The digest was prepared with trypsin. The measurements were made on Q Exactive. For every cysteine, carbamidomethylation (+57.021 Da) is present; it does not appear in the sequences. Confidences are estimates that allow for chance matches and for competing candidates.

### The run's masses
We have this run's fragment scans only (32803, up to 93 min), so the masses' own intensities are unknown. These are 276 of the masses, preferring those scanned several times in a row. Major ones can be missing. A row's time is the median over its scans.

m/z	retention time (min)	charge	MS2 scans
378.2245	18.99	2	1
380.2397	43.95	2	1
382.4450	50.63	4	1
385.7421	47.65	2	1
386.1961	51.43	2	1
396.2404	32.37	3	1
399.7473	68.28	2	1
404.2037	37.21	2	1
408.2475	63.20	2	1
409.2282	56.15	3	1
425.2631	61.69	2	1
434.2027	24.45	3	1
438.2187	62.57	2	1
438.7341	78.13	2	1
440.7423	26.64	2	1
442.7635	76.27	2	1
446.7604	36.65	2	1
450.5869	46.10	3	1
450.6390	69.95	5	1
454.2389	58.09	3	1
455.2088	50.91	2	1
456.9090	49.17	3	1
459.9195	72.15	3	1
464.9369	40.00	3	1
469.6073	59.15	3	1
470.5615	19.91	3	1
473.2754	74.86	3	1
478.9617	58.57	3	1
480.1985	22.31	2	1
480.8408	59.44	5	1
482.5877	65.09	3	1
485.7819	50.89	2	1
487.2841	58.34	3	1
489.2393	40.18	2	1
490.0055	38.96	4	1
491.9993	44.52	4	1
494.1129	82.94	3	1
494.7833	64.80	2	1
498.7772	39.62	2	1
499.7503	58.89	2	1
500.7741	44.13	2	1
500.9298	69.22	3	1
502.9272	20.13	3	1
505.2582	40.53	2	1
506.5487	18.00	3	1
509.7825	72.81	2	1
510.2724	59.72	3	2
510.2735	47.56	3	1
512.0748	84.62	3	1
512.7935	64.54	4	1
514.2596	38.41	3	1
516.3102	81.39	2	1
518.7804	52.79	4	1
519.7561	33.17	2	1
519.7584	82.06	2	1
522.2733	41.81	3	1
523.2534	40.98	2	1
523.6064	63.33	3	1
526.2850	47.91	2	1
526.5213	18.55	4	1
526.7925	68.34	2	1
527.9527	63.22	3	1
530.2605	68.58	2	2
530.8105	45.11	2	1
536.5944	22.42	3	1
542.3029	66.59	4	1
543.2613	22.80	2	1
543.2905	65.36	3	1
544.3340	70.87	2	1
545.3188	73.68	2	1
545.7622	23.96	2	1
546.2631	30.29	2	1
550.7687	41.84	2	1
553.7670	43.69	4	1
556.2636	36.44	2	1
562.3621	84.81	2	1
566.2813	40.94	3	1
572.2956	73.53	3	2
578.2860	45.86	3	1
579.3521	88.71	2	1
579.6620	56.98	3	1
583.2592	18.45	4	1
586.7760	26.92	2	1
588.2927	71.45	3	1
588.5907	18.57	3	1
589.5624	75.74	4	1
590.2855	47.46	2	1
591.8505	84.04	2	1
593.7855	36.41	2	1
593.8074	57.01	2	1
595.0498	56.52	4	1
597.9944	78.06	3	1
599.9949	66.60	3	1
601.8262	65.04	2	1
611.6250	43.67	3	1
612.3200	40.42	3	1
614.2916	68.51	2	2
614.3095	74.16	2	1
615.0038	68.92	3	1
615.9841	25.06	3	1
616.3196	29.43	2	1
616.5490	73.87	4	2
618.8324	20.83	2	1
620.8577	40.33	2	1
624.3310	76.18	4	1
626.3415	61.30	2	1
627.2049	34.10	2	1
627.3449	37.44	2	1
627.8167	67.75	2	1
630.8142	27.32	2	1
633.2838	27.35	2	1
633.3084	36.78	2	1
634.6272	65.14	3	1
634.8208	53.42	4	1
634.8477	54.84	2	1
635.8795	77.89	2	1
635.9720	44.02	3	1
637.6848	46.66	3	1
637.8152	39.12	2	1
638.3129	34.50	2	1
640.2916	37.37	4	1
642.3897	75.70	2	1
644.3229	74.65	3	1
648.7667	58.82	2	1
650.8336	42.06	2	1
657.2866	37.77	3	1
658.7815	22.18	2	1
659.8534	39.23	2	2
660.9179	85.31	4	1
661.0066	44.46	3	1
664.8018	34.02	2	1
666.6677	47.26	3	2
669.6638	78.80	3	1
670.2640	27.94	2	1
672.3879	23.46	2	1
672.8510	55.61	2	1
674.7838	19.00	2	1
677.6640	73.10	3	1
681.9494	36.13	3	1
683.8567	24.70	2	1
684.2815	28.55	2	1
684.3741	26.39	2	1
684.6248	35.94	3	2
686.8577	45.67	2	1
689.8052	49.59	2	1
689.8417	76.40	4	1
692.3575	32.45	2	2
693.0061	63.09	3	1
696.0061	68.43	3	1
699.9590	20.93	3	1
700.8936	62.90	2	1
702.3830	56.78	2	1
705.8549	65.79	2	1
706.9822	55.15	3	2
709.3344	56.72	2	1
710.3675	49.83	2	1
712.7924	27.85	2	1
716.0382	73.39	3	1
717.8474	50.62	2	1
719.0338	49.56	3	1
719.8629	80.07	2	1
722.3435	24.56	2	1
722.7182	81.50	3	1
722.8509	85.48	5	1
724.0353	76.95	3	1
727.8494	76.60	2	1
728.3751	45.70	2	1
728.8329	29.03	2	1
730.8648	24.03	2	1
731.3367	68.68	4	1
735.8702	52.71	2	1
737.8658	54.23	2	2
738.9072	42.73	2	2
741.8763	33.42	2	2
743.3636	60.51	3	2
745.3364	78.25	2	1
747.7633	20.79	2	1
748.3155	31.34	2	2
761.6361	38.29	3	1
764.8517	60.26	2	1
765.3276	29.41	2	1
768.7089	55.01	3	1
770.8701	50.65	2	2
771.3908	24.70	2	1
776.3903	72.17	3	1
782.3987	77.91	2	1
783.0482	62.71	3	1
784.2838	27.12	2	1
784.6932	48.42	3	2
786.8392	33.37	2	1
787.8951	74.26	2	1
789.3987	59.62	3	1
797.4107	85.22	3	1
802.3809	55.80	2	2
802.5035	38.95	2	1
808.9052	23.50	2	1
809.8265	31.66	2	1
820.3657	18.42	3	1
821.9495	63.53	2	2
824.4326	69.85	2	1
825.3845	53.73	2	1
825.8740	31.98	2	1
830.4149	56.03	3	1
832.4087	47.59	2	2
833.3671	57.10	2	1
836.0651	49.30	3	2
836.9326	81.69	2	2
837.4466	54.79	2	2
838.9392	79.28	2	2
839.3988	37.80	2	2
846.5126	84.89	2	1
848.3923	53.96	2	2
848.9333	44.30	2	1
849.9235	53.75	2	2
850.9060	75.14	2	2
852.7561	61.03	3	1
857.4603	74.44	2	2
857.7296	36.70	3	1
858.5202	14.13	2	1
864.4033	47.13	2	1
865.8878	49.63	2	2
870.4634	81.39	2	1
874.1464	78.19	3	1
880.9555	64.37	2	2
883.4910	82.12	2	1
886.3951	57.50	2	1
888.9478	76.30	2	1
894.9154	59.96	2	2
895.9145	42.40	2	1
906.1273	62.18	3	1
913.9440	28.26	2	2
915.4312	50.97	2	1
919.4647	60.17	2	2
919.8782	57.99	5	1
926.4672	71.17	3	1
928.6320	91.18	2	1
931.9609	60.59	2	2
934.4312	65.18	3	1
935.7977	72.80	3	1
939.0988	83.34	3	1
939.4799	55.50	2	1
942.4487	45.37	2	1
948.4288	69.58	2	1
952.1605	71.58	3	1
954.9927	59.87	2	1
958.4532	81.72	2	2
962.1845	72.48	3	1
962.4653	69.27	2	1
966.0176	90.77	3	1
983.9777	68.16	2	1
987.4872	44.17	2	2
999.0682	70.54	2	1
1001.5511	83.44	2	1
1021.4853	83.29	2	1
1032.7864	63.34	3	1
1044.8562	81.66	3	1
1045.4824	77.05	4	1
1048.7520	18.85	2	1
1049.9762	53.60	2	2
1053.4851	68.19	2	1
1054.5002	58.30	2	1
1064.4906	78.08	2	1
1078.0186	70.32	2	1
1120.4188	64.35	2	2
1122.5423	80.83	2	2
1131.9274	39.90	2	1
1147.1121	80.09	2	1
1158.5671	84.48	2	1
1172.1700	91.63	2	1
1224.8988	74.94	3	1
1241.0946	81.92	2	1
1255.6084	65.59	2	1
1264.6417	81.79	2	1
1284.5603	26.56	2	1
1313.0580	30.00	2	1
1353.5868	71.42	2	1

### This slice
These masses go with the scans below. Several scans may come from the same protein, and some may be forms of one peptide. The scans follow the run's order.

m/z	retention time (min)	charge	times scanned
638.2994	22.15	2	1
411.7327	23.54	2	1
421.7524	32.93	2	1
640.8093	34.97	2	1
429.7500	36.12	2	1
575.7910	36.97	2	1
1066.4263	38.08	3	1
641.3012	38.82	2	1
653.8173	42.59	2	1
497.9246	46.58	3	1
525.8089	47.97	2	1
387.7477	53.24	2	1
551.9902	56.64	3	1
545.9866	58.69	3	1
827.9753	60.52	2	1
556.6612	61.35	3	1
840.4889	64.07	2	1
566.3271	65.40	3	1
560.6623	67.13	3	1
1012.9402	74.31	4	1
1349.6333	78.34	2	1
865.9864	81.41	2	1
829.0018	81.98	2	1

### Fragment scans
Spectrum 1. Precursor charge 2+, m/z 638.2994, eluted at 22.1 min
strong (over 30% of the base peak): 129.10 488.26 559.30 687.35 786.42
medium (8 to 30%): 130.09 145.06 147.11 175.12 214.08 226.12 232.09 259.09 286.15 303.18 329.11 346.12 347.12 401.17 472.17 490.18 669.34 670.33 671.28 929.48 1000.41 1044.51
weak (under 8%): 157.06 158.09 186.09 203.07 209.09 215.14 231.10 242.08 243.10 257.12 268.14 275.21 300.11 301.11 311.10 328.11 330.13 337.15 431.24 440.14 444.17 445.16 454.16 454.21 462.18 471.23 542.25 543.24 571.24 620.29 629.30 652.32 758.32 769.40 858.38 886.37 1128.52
Marked peaks: 145.06: b2, 158.09: y1-17, 175.12: y1, 186.09: GQ internal, 203.07: SD internal, 214.08: b3-18, 231.10: DE(+14.02)-28 internal, 232.09: b3, 257.12: QQ internal, 259.09: DE(+14.02) internal, 286.15: y2-17, 303.18: y2, 328.11: SDE(+14.02)-18 internal, 329.11: b4-18, 346.12: SDE(+14.02) internal, 347.12: b4, 431.24: y3, 462.18: a5, 471.23: y4-17, 472.17: b5-18, 488.26: y4, 490.18: b5, 559.30: y5, 571.24: b6-18, 629.30: parent-18(2+), 670.33: y6-17, 687.35: y6, 769.40: y7-17, 786.42: y7, 929.48: y8, 1044.51: y9
Rank 1: SGSDE(+14.02)VQAGQQR [90%]

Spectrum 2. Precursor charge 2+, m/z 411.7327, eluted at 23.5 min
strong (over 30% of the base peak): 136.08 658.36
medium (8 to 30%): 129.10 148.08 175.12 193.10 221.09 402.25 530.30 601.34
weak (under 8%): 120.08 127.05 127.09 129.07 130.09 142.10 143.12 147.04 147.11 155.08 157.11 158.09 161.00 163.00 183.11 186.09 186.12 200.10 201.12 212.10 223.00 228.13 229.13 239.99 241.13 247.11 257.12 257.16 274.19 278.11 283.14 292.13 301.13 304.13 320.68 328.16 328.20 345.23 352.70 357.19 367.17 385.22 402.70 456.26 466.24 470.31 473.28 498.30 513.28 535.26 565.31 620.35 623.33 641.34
Marked peaks: nothing assigned
Rank 1: none found

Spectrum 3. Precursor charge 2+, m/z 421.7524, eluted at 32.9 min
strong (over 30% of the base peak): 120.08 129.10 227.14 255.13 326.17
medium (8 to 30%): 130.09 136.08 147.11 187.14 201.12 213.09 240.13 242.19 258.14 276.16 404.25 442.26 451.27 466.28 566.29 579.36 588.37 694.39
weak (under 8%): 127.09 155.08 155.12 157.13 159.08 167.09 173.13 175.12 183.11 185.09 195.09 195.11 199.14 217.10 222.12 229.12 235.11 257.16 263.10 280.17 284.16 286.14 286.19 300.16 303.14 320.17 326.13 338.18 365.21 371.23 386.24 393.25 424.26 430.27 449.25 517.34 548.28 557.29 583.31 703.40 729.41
Marked peaks: 129.10: y1-18, 130.09: y1-17, 147.11: y1, 227.14: a2, 255.13: b2, 258.14: y2-18, 276.16: y2, 300.16: DAL internal, 326.17: b3, 371.23: LKE internal, 386.24: y3-18, 404.25: y3, 442.26: ALKE internal, 517.34: y4, 588.37: y5, 703.40: y6
Rank 1: (+26.02)-LDALKEK [85%]

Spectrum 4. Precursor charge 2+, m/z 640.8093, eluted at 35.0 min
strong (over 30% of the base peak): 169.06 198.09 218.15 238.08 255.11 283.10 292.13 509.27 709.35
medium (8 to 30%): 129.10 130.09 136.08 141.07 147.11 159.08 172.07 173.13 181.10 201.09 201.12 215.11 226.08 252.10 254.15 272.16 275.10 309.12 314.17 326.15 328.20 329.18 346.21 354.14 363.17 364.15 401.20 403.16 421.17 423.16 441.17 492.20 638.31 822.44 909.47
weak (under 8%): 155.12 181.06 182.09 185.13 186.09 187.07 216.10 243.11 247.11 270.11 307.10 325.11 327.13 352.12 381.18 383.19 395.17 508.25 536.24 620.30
Marked peaks: 129.10: y1-18, 130.09: y1-17, 136.08: imm Y, 147.11: y1, 159.08: a2, 169.06: b2-18, 172.07: GGG internal, 185.13: LA internal, 186.09: GGA internal, 187.07: b2, 201.09: AE internal, 201.12: y2-17, 216.10: a3, 218.15: y2, 226.08: b3-18, 243.11: GGGA internal, 254.15: ASL-18 internal, 272.16: ASL internal, 283.10: b4-18, 292.13: YQ internal, 314.17: LAE internal, 328.20: y3-18, 329.18: y3-17, 346.21: y3, 354.14: b5-18, 363.17: YQA internal, 364.15: AEY internal, 401.20: SLAE internal, 403.16: EYQ-18 internal, 421.17: EYQ internal, 441.17: b6-18, 509.27: y4, 620.30: y5-18, 638.31: y5, 709.35: y6, 822.44: y7, 909.47: y8
Rank 1: EGGGASLAEYQAK [99%]

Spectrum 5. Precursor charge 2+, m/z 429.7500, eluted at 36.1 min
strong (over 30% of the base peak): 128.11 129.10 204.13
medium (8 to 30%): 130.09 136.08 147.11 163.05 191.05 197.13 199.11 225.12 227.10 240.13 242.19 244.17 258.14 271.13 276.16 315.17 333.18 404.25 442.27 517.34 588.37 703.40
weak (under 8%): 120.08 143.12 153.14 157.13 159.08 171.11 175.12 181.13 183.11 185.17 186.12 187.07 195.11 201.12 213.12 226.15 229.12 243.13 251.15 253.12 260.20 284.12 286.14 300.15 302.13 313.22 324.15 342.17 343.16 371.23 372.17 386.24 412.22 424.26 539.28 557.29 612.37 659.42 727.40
Relative to scan 3, the neutral mass is about 16.00 Da heavier. Recurring here: that scan's y1, y2, y3, y4, y5 and y6. Shifted by that mass: that scan's b2 to 271.13, b3 to 342.17.
Marked peaks: 128.11: a1, 129.10: y1-18, 130.09: y1-17, 147.11: y1, 243.13: a2, 253.12: b2-18, 258.14: y2-18, 271.13: b2, 276.16: y2, 300.15: DAL internal, 313.22: ALK internal, 324.15: b3-18, 342.17: b3, 371.23: LKE internal, 386.24: y3-18, 404.25: y3, 442.27: ALKE internal, 517.34: y4, 588.37: y5, 703.40: y6
Rank 1: (+42.01)-LDALKEK [85%]

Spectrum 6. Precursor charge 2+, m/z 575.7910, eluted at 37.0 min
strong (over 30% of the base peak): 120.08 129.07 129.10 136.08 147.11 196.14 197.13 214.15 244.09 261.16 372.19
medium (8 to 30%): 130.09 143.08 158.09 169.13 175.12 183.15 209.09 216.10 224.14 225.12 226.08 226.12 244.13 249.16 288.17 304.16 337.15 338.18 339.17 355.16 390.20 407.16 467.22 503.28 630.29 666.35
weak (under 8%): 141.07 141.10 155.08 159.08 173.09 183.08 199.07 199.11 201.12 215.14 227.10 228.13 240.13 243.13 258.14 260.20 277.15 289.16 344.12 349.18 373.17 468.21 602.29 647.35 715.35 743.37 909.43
Marked peaks: 129.10: y1-18, 130.09: y1-17, 136.08: imm Y, 147.11: y1, 214.15: a2, 224.14: b2-18, 225.12: b2-17, 244.13: y2-17, 261.16: y2, 338.18: b3-18, 339.17: b3-17, 372.19: y3-18, 373.17: y3-17, 390.20: y3, 407.16: NEY internal, 467.22: b4-18, 468.21: b4-17, 503.28: y4, 630.29: b5-18, 666.35: y5, 743.37: b6-18, 909.43: y7
Rank 1: QINEYIENK [99%]

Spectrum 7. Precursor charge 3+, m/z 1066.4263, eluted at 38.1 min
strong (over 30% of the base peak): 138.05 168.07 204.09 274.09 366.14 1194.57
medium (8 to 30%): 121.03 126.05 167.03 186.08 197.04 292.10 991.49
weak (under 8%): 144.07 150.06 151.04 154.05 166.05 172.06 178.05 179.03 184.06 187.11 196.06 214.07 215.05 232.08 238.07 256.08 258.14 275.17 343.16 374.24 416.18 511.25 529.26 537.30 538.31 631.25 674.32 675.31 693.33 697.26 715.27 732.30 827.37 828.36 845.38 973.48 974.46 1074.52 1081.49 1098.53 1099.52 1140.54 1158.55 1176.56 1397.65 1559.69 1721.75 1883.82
Marked peaks: 138.05: HexNAc fragment oxonium, 144.07: HexNAc fragment oxonium, 168.07: HexNAc-2H2O oxonium, 186.08: HexNAc-H2O oxonium, 204.09: HexNAc oxonium, 274.09: NeuAc-H2O oxonium, 292.10: NeuAc oxonium, 366.14: HexHexNAc oxonium, 631.25: b6, 715.27: b7-17, 732.30: b7, 827.37: b8-18, 828.36: b8-17, 845.38: b8, 991.49: Y0, 1194.57: Y1, 1397.65: Y2, 1559.69: Y3, 1721.75: Y4, 1883.82: Y5
Rank 1: LGACN(+2204.77)DTLK with an M+1 precursor [90%]

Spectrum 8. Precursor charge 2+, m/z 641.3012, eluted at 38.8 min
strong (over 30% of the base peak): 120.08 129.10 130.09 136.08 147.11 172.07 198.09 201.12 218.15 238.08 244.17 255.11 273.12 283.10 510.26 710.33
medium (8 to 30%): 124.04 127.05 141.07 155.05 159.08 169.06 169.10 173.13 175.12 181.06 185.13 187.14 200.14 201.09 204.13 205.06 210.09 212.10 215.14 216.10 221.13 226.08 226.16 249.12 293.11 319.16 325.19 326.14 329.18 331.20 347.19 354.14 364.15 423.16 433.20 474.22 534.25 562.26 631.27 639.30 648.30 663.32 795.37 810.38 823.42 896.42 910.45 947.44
Relative to scan 4, this peptide measures about 0.98 Da heavier. Recurring here: scan 4's y1 and y2. Shifted by that mass: scan 4's y3 to 347.19, y4 to 510.26, y5 to 639.30, y6 to 710.33, y7 to 823.42.
Marked peaks: 129.10: y1-18, 130.09: y1-17, 136.08: imm Y, 147.11: y1, 159.08: a2, 169.06: b2-18, 172.07: GGG internal, 200.14: y2-18, 201.12: y2-17, 216.10: a3, 218.15: y2, 226.08: b3-18, 273.12: GGAS internal, 283.10: b4-18, 329.18: y3-18, 347.19: y3, 354.14: b5-18, 364.15: AEY internal, 510.26: y4, 639.30: y5, 710.33: y6, 823.42: y7, 910.45: y8
Rank 1: EGGGASLAEYQ(+0.98)AK [99%]

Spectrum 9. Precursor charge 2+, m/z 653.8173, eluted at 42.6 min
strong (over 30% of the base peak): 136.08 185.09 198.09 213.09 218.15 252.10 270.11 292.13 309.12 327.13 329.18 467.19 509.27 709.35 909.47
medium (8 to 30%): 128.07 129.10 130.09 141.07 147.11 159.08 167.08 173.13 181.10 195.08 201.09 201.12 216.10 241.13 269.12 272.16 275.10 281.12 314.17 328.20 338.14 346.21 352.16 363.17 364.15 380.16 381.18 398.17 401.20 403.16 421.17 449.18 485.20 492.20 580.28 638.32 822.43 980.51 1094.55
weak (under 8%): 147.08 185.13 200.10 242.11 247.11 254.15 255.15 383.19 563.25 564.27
Against scan 4, this peptide measures about 26.02 Da heavier. The peaks in common include scan 4's y1, y2, y3, y4, y5, y6, y7 and y8. Moved by the same mass: scan 4's b2 to 213.09.
Marked peaks: 128.07: a1, 129.10: y1-18, 130.09: y1-17, 136.08: imm Y, 141.07: AS-18 internal, 147.11: y1, 159.08: AS internal, 185.09: a2, 185.13: LA internal, 195.08: b2-18, 198.09: GAS-18 internal, 200.10: QA internal, 201.09: AE internal, 201.12: y2-17, 213.09: b2, 216.10: GAS internal, 218.15: y2, 242.11: a3, 252.10: b3-18, 254.15: ASL-18 internal, 270.11: b3, 272.16: ASL internal, 292.13: YQ internal, 309.12: b4-18, 314.17: LAE internal, 327.13: b4, 328.20: y3-18, 329.18: y3-17, 346.21: y3, 363.17: YQA internal, 364.15: AEY internal, 380.16: b5-18, 398.17: b5, 401.20: SLAE internal, 403.16: EYQ-18 internal, 421.17: EYQ internal, 467.19: b6-18, 485.20: b6, 509.27: y4, 580.28: b7-18, 638.32: y5, 709.35: y6, 822.43: y7, 909.47: y8, 980.51: y9, 1094.55: y11
Rank 1: (+26.02)-EGGGASLAEYQAK [85%]

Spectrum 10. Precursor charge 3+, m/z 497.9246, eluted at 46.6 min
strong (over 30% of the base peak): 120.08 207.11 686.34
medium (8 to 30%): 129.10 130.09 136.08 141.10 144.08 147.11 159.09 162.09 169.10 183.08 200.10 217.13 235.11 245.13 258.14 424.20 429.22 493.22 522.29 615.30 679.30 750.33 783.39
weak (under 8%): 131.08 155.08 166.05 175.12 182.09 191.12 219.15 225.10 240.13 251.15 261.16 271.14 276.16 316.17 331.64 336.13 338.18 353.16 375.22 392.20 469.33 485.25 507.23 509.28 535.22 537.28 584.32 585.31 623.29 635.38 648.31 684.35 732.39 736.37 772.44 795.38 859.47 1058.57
Marked peaks: 120.08: imm F, 129.10: y1-18, 130.09: y1-17, 147.11: y1, 200.10: AQ internal, 207.11: a2, 225.10: SH internal, 235.11: b2, 251.15: HI internal, 258.14: y2-18, 261.16: IF internal, 271.14: AQA internal, 276.16: y2, 338.18: SHI internal, 353.16: QSH internal, 375.22: y3, 424.20: AQSH internal, 485.25: SHIF internal, 522.29: y4, 585.31: y10-17(2+), 635.38: y5, 772.44: y6, 859.47: y7, 1058.57: y9
Rank 1: SFAQAQSHIFVEK [99%]

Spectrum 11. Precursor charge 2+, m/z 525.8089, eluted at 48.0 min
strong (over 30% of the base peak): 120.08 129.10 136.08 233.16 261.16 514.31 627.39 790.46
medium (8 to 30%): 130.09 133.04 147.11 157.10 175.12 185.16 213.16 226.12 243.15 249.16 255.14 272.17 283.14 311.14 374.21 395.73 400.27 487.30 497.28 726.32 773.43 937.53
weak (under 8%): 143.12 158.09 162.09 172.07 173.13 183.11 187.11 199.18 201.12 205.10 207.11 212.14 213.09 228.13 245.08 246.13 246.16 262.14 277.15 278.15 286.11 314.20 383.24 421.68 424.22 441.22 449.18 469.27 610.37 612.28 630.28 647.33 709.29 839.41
Marked peaks: 129.10: y1-18, 130.09: y1-17, 136.08: imm Y, 147.11: y1, 183.11: b2-17, 243.15: y2-18, 314.20: b5(2+), 395.73: b6(2+), 424.22: y3, 497.28: b4-17, 514.31: b4, 610.37: b5-17, 627.39: b5, 773.43: b6-17, 790.46: b6
Rank 1: KAWKIYNK [40%]; IFNLYPRK [15%]
More than one peptide fits the precursor and some of the fragments.
Further peaks fit a co-eluting peptide: VLINGNYMK [z=2] - 213.16: b2, 441.22: y3, 612.28: y5, 726.32: y6, 839.41: y7

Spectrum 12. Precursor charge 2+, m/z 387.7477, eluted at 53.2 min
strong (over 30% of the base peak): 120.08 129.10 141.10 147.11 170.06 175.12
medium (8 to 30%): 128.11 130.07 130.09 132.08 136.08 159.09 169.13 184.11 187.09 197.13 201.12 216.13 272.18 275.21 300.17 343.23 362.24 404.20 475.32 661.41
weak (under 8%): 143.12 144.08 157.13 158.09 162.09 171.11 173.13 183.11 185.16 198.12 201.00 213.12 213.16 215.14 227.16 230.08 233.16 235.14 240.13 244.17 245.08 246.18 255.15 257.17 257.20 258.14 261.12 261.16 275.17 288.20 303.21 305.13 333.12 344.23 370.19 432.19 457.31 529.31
Marked peaks: 129.10: y1-18, 130.09: y1-17, 143.12: a2, 147.11: y1, 171.11: b2, 257.20: y2-18, 275.21: y2, 344.23: y3-18, 362.24: y3, 457.31: y4-18, 475.32: y4
Rank 1: AVQISKK with an M+1 precursor [45%]; KLTSGLR [5%]
More than one peptide fits the precursor and some of the fragments.

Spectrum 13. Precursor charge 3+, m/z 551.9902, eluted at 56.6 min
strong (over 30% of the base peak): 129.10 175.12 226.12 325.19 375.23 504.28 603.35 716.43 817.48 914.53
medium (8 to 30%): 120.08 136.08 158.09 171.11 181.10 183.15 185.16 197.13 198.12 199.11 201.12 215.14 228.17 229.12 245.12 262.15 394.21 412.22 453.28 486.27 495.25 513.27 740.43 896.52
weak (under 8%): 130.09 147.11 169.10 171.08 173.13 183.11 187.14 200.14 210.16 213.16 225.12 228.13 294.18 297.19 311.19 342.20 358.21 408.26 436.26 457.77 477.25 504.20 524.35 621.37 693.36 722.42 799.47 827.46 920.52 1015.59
Marked peaks: 158.09: y1-17, 171.11: TP-28 internal, 173.13: IS-28 internal, 175.12: y1, 181.10: TP-18 internal, 183.11: IS-18 internal, 185.16: LV-28 internal, 187.14: TL-28 internal, 197.13: VP internal, 198.12: PQ-28 internal, 199.11: TP internal, 200.14: QV-28 internal, 201.12: IS internal, 210.16: b2-18, 213.16: LV internal, 215.14: TL internal, 226.12: PQ internal, 228.13: QV internal, 228.17: b2, 229.12: VE internal, 245.12: y2-17, 262.15: y2, 311.19: b6-18(2+), 325.19: VPQ internal, 342.20: LVE internal, 358.21: y3-17, 375.23: y3, 412.22: PQVS internal, 436.26: b4-17, 453.28: b4, 457.77: y8(2+), 486.27: y4-18, 504.28: y4, 513.27: PQVST internal, 603.35: y5, 621.37: b6-18, 716.43: y6, 722.42: b7-18, 740.43: b7, 799.47: y7-18, 817.48: y7, 896.52: y8-18, 914.53: y8, 920.52: b9-18, 1015.59: y9
Rank 1: KVPQVSTPTLVEISR [99%]

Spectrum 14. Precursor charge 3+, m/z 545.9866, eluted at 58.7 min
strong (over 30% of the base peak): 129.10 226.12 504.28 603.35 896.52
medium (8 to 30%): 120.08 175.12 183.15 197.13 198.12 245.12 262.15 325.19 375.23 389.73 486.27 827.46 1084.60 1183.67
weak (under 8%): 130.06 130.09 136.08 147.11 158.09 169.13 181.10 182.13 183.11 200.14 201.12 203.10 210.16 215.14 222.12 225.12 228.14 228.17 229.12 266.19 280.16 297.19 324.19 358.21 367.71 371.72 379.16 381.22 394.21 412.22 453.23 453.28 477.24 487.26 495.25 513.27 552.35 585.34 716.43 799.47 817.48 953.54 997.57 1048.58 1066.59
Compared with scan 13, the neutral mass is about 18.01 Da lighter. Shared peaks include that scan's b2, b4, y1, y2, y3, y4, y5 and y6. Moved by the same mass: scan 13's y7 to 799.47, y8 to 896.52, y9 to 997.57.
Marked peaks: 158.09: y1-17, 175.12: y1, 210.16: b2-18, 228.17: b2, 245.12: y2-17, 262.15: y2, 325.19: VPQ internal, 358.21: y3-17, 375.23: y3, 412.22: PQVS internal, 453.28: b4, 486.27: y4-18, 504.28: y4, 513.27: PQVST internal, 552.35: b5, 585.34: y5-18, 603.35: y5, 716.43: y6, 799.47: y7, 896.52: y8, 997.57: y9, 1066.59: y10-18, 1084.60: y10, 1183.67: y11
Rank 1: KVPQVSTPT(-18.01)LVEISR [65%]; KVPQVST(-18.01)PTLVEISR [20%]
Same sequence; the site is what is uncertain.

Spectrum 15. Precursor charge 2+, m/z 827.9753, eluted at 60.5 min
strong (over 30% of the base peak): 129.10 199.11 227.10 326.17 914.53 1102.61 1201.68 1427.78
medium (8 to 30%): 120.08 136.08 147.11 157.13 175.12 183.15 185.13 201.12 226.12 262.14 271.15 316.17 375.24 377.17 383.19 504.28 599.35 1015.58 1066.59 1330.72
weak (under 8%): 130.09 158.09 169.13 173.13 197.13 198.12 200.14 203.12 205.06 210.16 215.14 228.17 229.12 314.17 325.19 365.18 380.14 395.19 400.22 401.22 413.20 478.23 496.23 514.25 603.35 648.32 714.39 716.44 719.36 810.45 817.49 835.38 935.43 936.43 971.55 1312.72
Relative to scan 13, the neutral mass is about 0.99 Da heavier. Recurring here: that scan's b2, y1, y3, y4, y5, y6, y8 and y9.
Marked peaks: 158.09: y1-17, 175.12: y1, 210.16: b2-18, 228.17: b2, 326.17: VPQ(+0.98) internal, 375.24: y3, 413.20: PQ(+0.98)VS internal, 504.28: y4, 514.25: PQ(+0.98)VST internal, 603.35: y5, 714.39: y13(2+), 716.44: y6, 914.53: y8, 1015.58: y9, 1102.61: y10, 1201.68: y11, 1312.72: y12-18, 1330.72: y12, 1427.78: y13
Rank 1: KVPQ(+0.98)VSTPTLVEISR [99%]

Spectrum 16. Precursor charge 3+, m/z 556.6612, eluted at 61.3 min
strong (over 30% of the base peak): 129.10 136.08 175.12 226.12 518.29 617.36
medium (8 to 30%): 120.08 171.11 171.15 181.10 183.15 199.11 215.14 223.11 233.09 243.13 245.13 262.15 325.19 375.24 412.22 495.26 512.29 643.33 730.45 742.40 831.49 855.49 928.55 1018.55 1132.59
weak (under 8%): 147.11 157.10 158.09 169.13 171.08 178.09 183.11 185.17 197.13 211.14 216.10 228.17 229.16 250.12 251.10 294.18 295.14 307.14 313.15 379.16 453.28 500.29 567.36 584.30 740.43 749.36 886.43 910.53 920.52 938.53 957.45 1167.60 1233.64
Compared with scan 13, this peptide measures about 14.01 Da heavier. The peaks in common include that scan's b2, b4, b7, y1, y2 and y3. Moved by the same mass: that scan's y4 to 518.29, y5 to 617.36, y6 to 730.45, y7 to 831.49, y8 to 928.55.
Marked peaks: 158.09: y1-17, 175.12: y1, 211.14: b2-17, 228.17: b2, 245.13: y2-17, 262.15: y2, 325.19: VPQ internal, 375.24: y3, 412.22: PQVS internal, 453.28: b4, 500.29: y4-18, 518.29: y4, 617.36: y5, 730.45: y6, 740.43: b7, 831.49: y7, 910.53: y8-18, 920.52: b9-18, 928.55: y8, 938.53: b9
Rank 1: KVPQVSTPTLVE(+14.02)ISR [90%]

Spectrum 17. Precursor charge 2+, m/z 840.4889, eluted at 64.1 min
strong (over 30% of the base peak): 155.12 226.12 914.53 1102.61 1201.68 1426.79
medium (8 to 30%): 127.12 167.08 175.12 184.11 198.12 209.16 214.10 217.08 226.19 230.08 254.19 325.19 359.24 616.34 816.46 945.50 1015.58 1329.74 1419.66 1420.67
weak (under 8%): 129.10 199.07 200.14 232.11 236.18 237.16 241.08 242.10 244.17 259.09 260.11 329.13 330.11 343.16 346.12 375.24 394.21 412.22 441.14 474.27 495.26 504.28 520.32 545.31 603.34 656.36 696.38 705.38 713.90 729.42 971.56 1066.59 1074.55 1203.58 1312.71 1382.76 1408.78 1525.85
Against scan 13, the neutral mass is about 26.01 Da heavier. The peaks in common include scan 13's y1, y3, y4, y5, y8 and y9. Moved by the same mass: scan 13's b2 to 254.19.
Marked peaks: 127.12: a1, 155.12: b1, 175.12: y1, 198.12: PQ-28 internal, 226.12: PQ internal, 226.19: a2, 236.18: b2-18, 237.16: b2-17, 254.19: b2, 325.19: VPQ internal, 375.24: y3, 412.22: PQVS internal, 504.28: y4, 603.34: y5, 656.36: y12-18(2+), 705.38: y13-17(2+), 713.90: y13(2+), 914.53: y8, 1015.58: y9, 1102.61: y10, 1201.68: y11, 1312.71: y12-17, 1329.74: y12, 1408.78: y13-18, 1426.79: y13, 1525.85: y14
Rank 1: (+26.02)-KVPQVSTPTLVEISR [85%]

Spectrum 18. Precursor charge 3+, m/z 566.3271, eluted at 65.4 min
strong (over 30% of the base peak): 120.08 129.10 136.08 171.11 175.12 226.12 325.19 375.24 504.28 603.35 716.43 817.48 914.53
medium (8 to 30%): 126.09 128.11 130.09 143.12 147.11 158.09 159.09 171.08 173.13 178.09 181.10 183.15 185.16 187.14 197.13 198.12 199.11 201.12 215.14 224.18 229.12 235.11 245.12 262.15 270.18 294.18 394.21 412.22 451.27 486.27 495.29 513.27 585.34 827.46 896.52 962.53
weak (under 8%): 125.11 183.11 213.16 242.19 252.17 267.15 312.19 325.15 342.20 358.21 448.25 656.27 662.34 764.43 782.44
Marked peaks: 158.09: y1-17, 175.12: y1, 245.12: y2-17, 262.15: y2, 294.18: PTL-18 internal, 312.19: PTL internal, 325.19: VPQ internal, 342.20: LVE internal, 358.21: y3-17, 375.24: y3, 412.22: PQVS internal, 486.27: y4-18, 504.28: y4, 513.27: PQVST internal, 585.34: y5-18, 603.35: y5, 716.43: y6, 817.48: y7, 896.52: y8-18, 914.53: y8
Rank 1: (+43.01)-KVPQVSTPTLVEISR [40%]; K(+43.01)VPQVSTPTLVEISR [10%]
Same sequence; the site is what is uncertain.

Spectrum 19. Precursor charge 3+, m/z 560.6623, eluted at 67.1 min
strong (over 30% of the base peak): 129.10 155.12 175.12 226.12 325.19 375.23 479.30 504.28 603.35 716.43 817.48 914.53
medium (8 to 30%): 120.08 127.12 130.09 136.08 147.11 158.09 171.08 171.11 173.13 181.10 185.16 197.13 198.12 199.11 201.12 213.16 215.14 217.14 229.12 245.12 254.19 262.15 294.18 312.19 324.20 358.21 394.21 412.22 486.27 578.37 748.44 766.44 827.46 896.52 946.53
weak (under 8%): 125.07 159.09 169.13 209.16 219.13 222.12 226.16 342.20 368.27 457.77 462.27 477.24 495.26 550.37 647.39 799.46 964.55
Same neutral mass as scan 17, at another charge, but 3 min later. The peaks in common include scan 17's b1, b2, y1, y3, y4, y5 and y8.
Marked peaks: 127.12: a1, 155.12: b1, 158.09: y1-17, 169.13: VP-28 internal, 171.11: TP-28 internal, 173.13: IS-28 internal, 175.12: y1, 181.10: TP-18 internal, 185.16: LV-28 internal, 197.13: VP internal, 198.12: PQ-28 internal, 199.11: TP internal, 201.12: IS internal, 213.16: LV internal, 215.14: TL internal, 226.12: PQ internal, 229.12: VE internal, 245.12: y2-17, 254.19: b2, 262.15: y2, 294.18: PTL-18 internal, 312.19: PTL internal, 324.20: b6-18(2+), 325.19: VPQ internal, 342.20: LVE internal, 358.21: y3-17, 375.23: y3, 412.22: PQVS internal, 457.77: y8(2+), 462.27: b4-17, 479.30: b4, 486.27: y4-18, 504.28: y4, 550.37: a5, 578.37: b5, 603.35: y5, 647.39: b6-18, 716.43: y6, 748.44: b7-18, 766.44: b7, 799.46: y7-18, 817.48: y7, 896.52: y8-18, 914.53: y8, 946.53: b9-18, 964.55: b9
Rank 1: (+26.02)-KVPQVSTPTLVEISR [85%]

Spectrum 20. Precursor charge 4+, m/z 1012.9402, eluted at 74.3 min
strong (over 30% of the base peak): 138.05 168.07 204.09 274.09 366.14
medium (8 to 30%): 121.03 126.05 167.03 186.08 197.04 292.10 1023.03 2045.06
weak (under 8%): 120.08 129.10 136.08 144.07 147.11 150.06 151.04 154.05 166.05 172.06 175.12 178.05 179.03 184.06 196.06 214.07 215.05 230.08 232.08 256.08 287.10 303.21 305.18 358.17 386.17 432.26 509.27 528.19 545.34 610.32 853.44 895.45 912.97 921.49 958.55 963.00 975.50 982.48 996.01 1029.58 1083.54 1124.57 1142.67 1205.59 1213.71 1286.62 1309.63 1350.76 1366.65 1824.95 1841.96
Marked peaks: 120.08: imm F, 138.05: HexNAc fragment oxonium, 144.07: HexNAc fragment oxonium, 168.07: HexNAc-2H2O oxonium, 175.12: y1, 186.08: HexNAc-H2O oxonium, 204.09: HexNAc oxonium, 274.09: NeuAc-H2O oxonium, 292.10: NeuAc oxonium, 303.21: y2, 366.14: HexHexNAc oxonium, 432.26: y3, 528.19: Hex2HexNAc oxonium, 545.34: y4, 921.49: Y0(2+), 958.55: y7, 1023.03: Y1(2+), 1029.58: y8, 1124.57: Y2(2+), 1142.67: y9, 1205.59: Y3(2+), 1213.71: y10, 1286.62: Y4(2+), 1350.76: y11, 1841.96: Y0, 2045.06: Y1
Rank 1: FN(+2204.77)ETHAIANWLLEKR with an M+2 precursor [90%]

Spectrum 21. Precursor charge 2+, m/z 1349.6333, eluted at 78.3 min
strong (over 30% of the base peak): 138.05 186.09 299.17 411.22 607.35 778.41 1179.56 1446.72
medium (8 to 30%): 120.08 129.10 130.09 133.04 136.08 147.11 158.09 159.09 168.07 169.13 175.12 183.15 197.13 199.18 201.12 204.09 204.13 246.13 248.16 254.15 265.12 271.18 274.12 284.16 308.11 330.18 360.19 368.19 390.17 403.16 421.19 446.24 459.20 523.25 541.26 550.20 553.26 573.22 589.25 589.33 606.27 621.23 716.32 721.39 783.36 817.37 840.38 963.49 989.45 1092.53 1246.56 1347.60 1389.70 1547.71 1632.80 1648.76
Marked peaks: 120.08: imm F, 129.10: y1-18, 130.09: y1-17, 133.04: imm C(cam), 136.08: imm Y, 147.11: y1, 158.09: a2, 159.09: imm W, 169.13: PV-28 internal, 186.09: b2, 197.13: PV internal, 201.12: IS internal, 246.13: CL-28 internal, 248.16: y2, 265.12: YT internal, 271.18: a3, 274.12: CL internal, 299.17: b3, 308.11: FC internal, 360.19: PVY internal, 368.19: GNPV internal, 390.17: LEM(+15.99) internal, 403.16: CLE internal, 411.22: y3, 421.19: LFC internal, 446.24: b4, 550.20: CLEM(+15.99) internal, 589.33: y5-18, 606.27: b5, 607.35: y5, 721.39: y6, 778.41: y7, 963.49: y9, 1092.53: y10, 1179.56: y11, 1389.70: y13, 1446.72: y14, 1632.80: y15
Rank 1: NALFCLEM(+15.99)AWGPISEGQGNPVYTK [99%]

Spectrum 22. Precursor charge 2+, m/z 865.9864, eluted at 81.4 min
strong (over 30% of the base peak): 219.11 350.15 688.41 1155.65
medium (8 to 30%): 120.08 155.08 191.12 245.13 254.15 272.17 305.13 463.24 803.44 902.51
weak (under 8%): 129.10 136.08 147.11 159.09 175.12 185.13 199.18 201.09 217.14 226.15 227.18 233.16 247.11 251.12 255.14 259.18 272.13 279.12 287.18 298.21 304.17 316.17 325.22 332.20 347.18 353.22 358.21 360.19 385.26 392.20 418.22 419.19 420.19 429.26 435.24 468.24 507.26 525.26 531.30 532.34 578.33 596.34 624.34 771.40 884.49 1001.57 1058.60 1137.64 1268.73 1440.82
Marked peaks: 120.08: imm F, 155.08: PG internal, 175.12: y1, 191.12: a2, 199.18: LI-28 internal, 217.14: ML-28 internal, 219.11: b2, 227.18: LI internal, 245.13: ML internal, 251.12: FM-28 internal, 254.15: PGV internal, 255.14: y2-17, 272.13: VDG internal, 272.17: y2, 279.12: FM internal, 304.17: GVF internal, 350.15: b3, 353.22: PGVV internal, 358.21: MLI internal, 385.26: y3, 392.20: FML internal, 435.24: a4, 463.24: b4, 468.24: PGVVD internal, 525.26: PGVVDG internal, 578.33: y11(2+), 688.41: y6, 803.44: y7, 902.51: y8, 1001.57: y9, 1058.60: y10, 1137.64: y11-18, 1155.65: y11, 1268.73: y12
Rank 1: AFMLIPGVVDGVFLPR [99%]

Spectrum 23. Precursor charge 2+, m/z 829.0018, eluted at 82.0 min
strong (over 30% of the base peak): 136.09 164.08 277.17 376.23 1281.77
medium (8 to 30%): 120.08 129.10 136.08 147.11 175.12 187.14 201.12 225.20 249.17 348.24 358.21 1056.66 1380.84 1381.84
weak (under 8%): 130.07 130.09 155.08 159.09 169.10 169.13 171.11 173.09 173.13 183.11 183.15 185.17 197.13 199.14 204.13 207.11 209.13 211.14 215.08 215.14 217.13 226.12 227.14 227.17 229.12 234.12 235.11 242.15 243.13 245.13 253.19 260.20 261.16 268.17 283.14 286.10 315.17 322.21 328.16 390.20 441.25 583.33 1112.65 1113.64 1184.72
Marked peaks: 120.08: imm F, 136.09: a1, 155.08: PG internal, 164.08: b1, 169.10: AP internal, 169.13: VP-28 internal, 175.12: y1, 197.13: VP internal, 217.13: PF-28 internal, 226.12: PGA internal, 227.17: LL internal, 242.15: LQ internal, 245.13: PF internal, 249.17: a2, 261.16: FL internal, 277.17: b2, 348.24: a3, 358.21: PFL internal, 376.23: b3, 583.33: PGAPFL internal, 1056.66: y9, 1184.72: y11, 1281.77: y12, 1380.84: y13, 1381.84: y13 isotope
Rank 1: (+26.02)-HLVPGAPFLLQALVR [40%]

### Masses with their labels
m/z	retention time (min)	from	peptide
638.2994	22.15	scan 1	SGSDE(+14.02)VQAGQQR
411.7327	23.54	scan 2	unlabelled
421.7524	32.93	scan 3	(+26.02)-LDALKEK
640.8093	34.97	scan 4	EGGGASLAEYQAK
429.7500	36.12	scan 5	(+42.01)-LDALKEK
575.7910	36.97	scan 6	QINEYIENK
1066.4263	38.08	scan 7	LGACN(+2204.77)DTLK with an M+1 precursor
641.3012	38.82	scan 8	EGGGASLAEYQ(+0.98)AK
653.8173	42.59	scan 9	(+26.02)-EGGGASLAEYQAK
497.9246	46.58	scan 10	SFAQAQSHIFVEK
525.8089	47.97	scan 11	KAWKIYNK (only a guess)
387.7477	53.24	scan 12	AVQISKK with an M+1 precursor (only a guess)
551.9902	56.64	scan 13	KVPQVSTPTLVEISR
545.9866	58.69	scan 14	KVPQVSTPT(-18.01)LVEISR (uncertain)
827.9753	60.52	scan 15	KVPQ(+0.98)VSTPTLVEISR
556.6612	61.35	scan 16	KVPQVSTPTLVE(+14.02)ISR
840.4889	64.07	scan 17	(+26.02)-KVPQVSTPTLVEISR
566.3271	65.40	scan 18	(+43.01)-KVPQVSTPTLVEISR (only a guess)
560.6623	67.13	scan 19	(+26.02)-KVPQVSTPTLVEISR
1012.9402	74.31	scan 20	FN(+2204.77)ETHAIANWLLEKR with an M+2 precursor
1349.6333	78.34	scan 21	NALFCLEM(+15.99)AWGPISEGQGNPVYTK
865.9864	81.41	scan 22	AFMLIPGVVDGVFLPR
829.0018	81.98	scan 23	(+26.02)-HLVPGAPFLLQALVR (only a guess)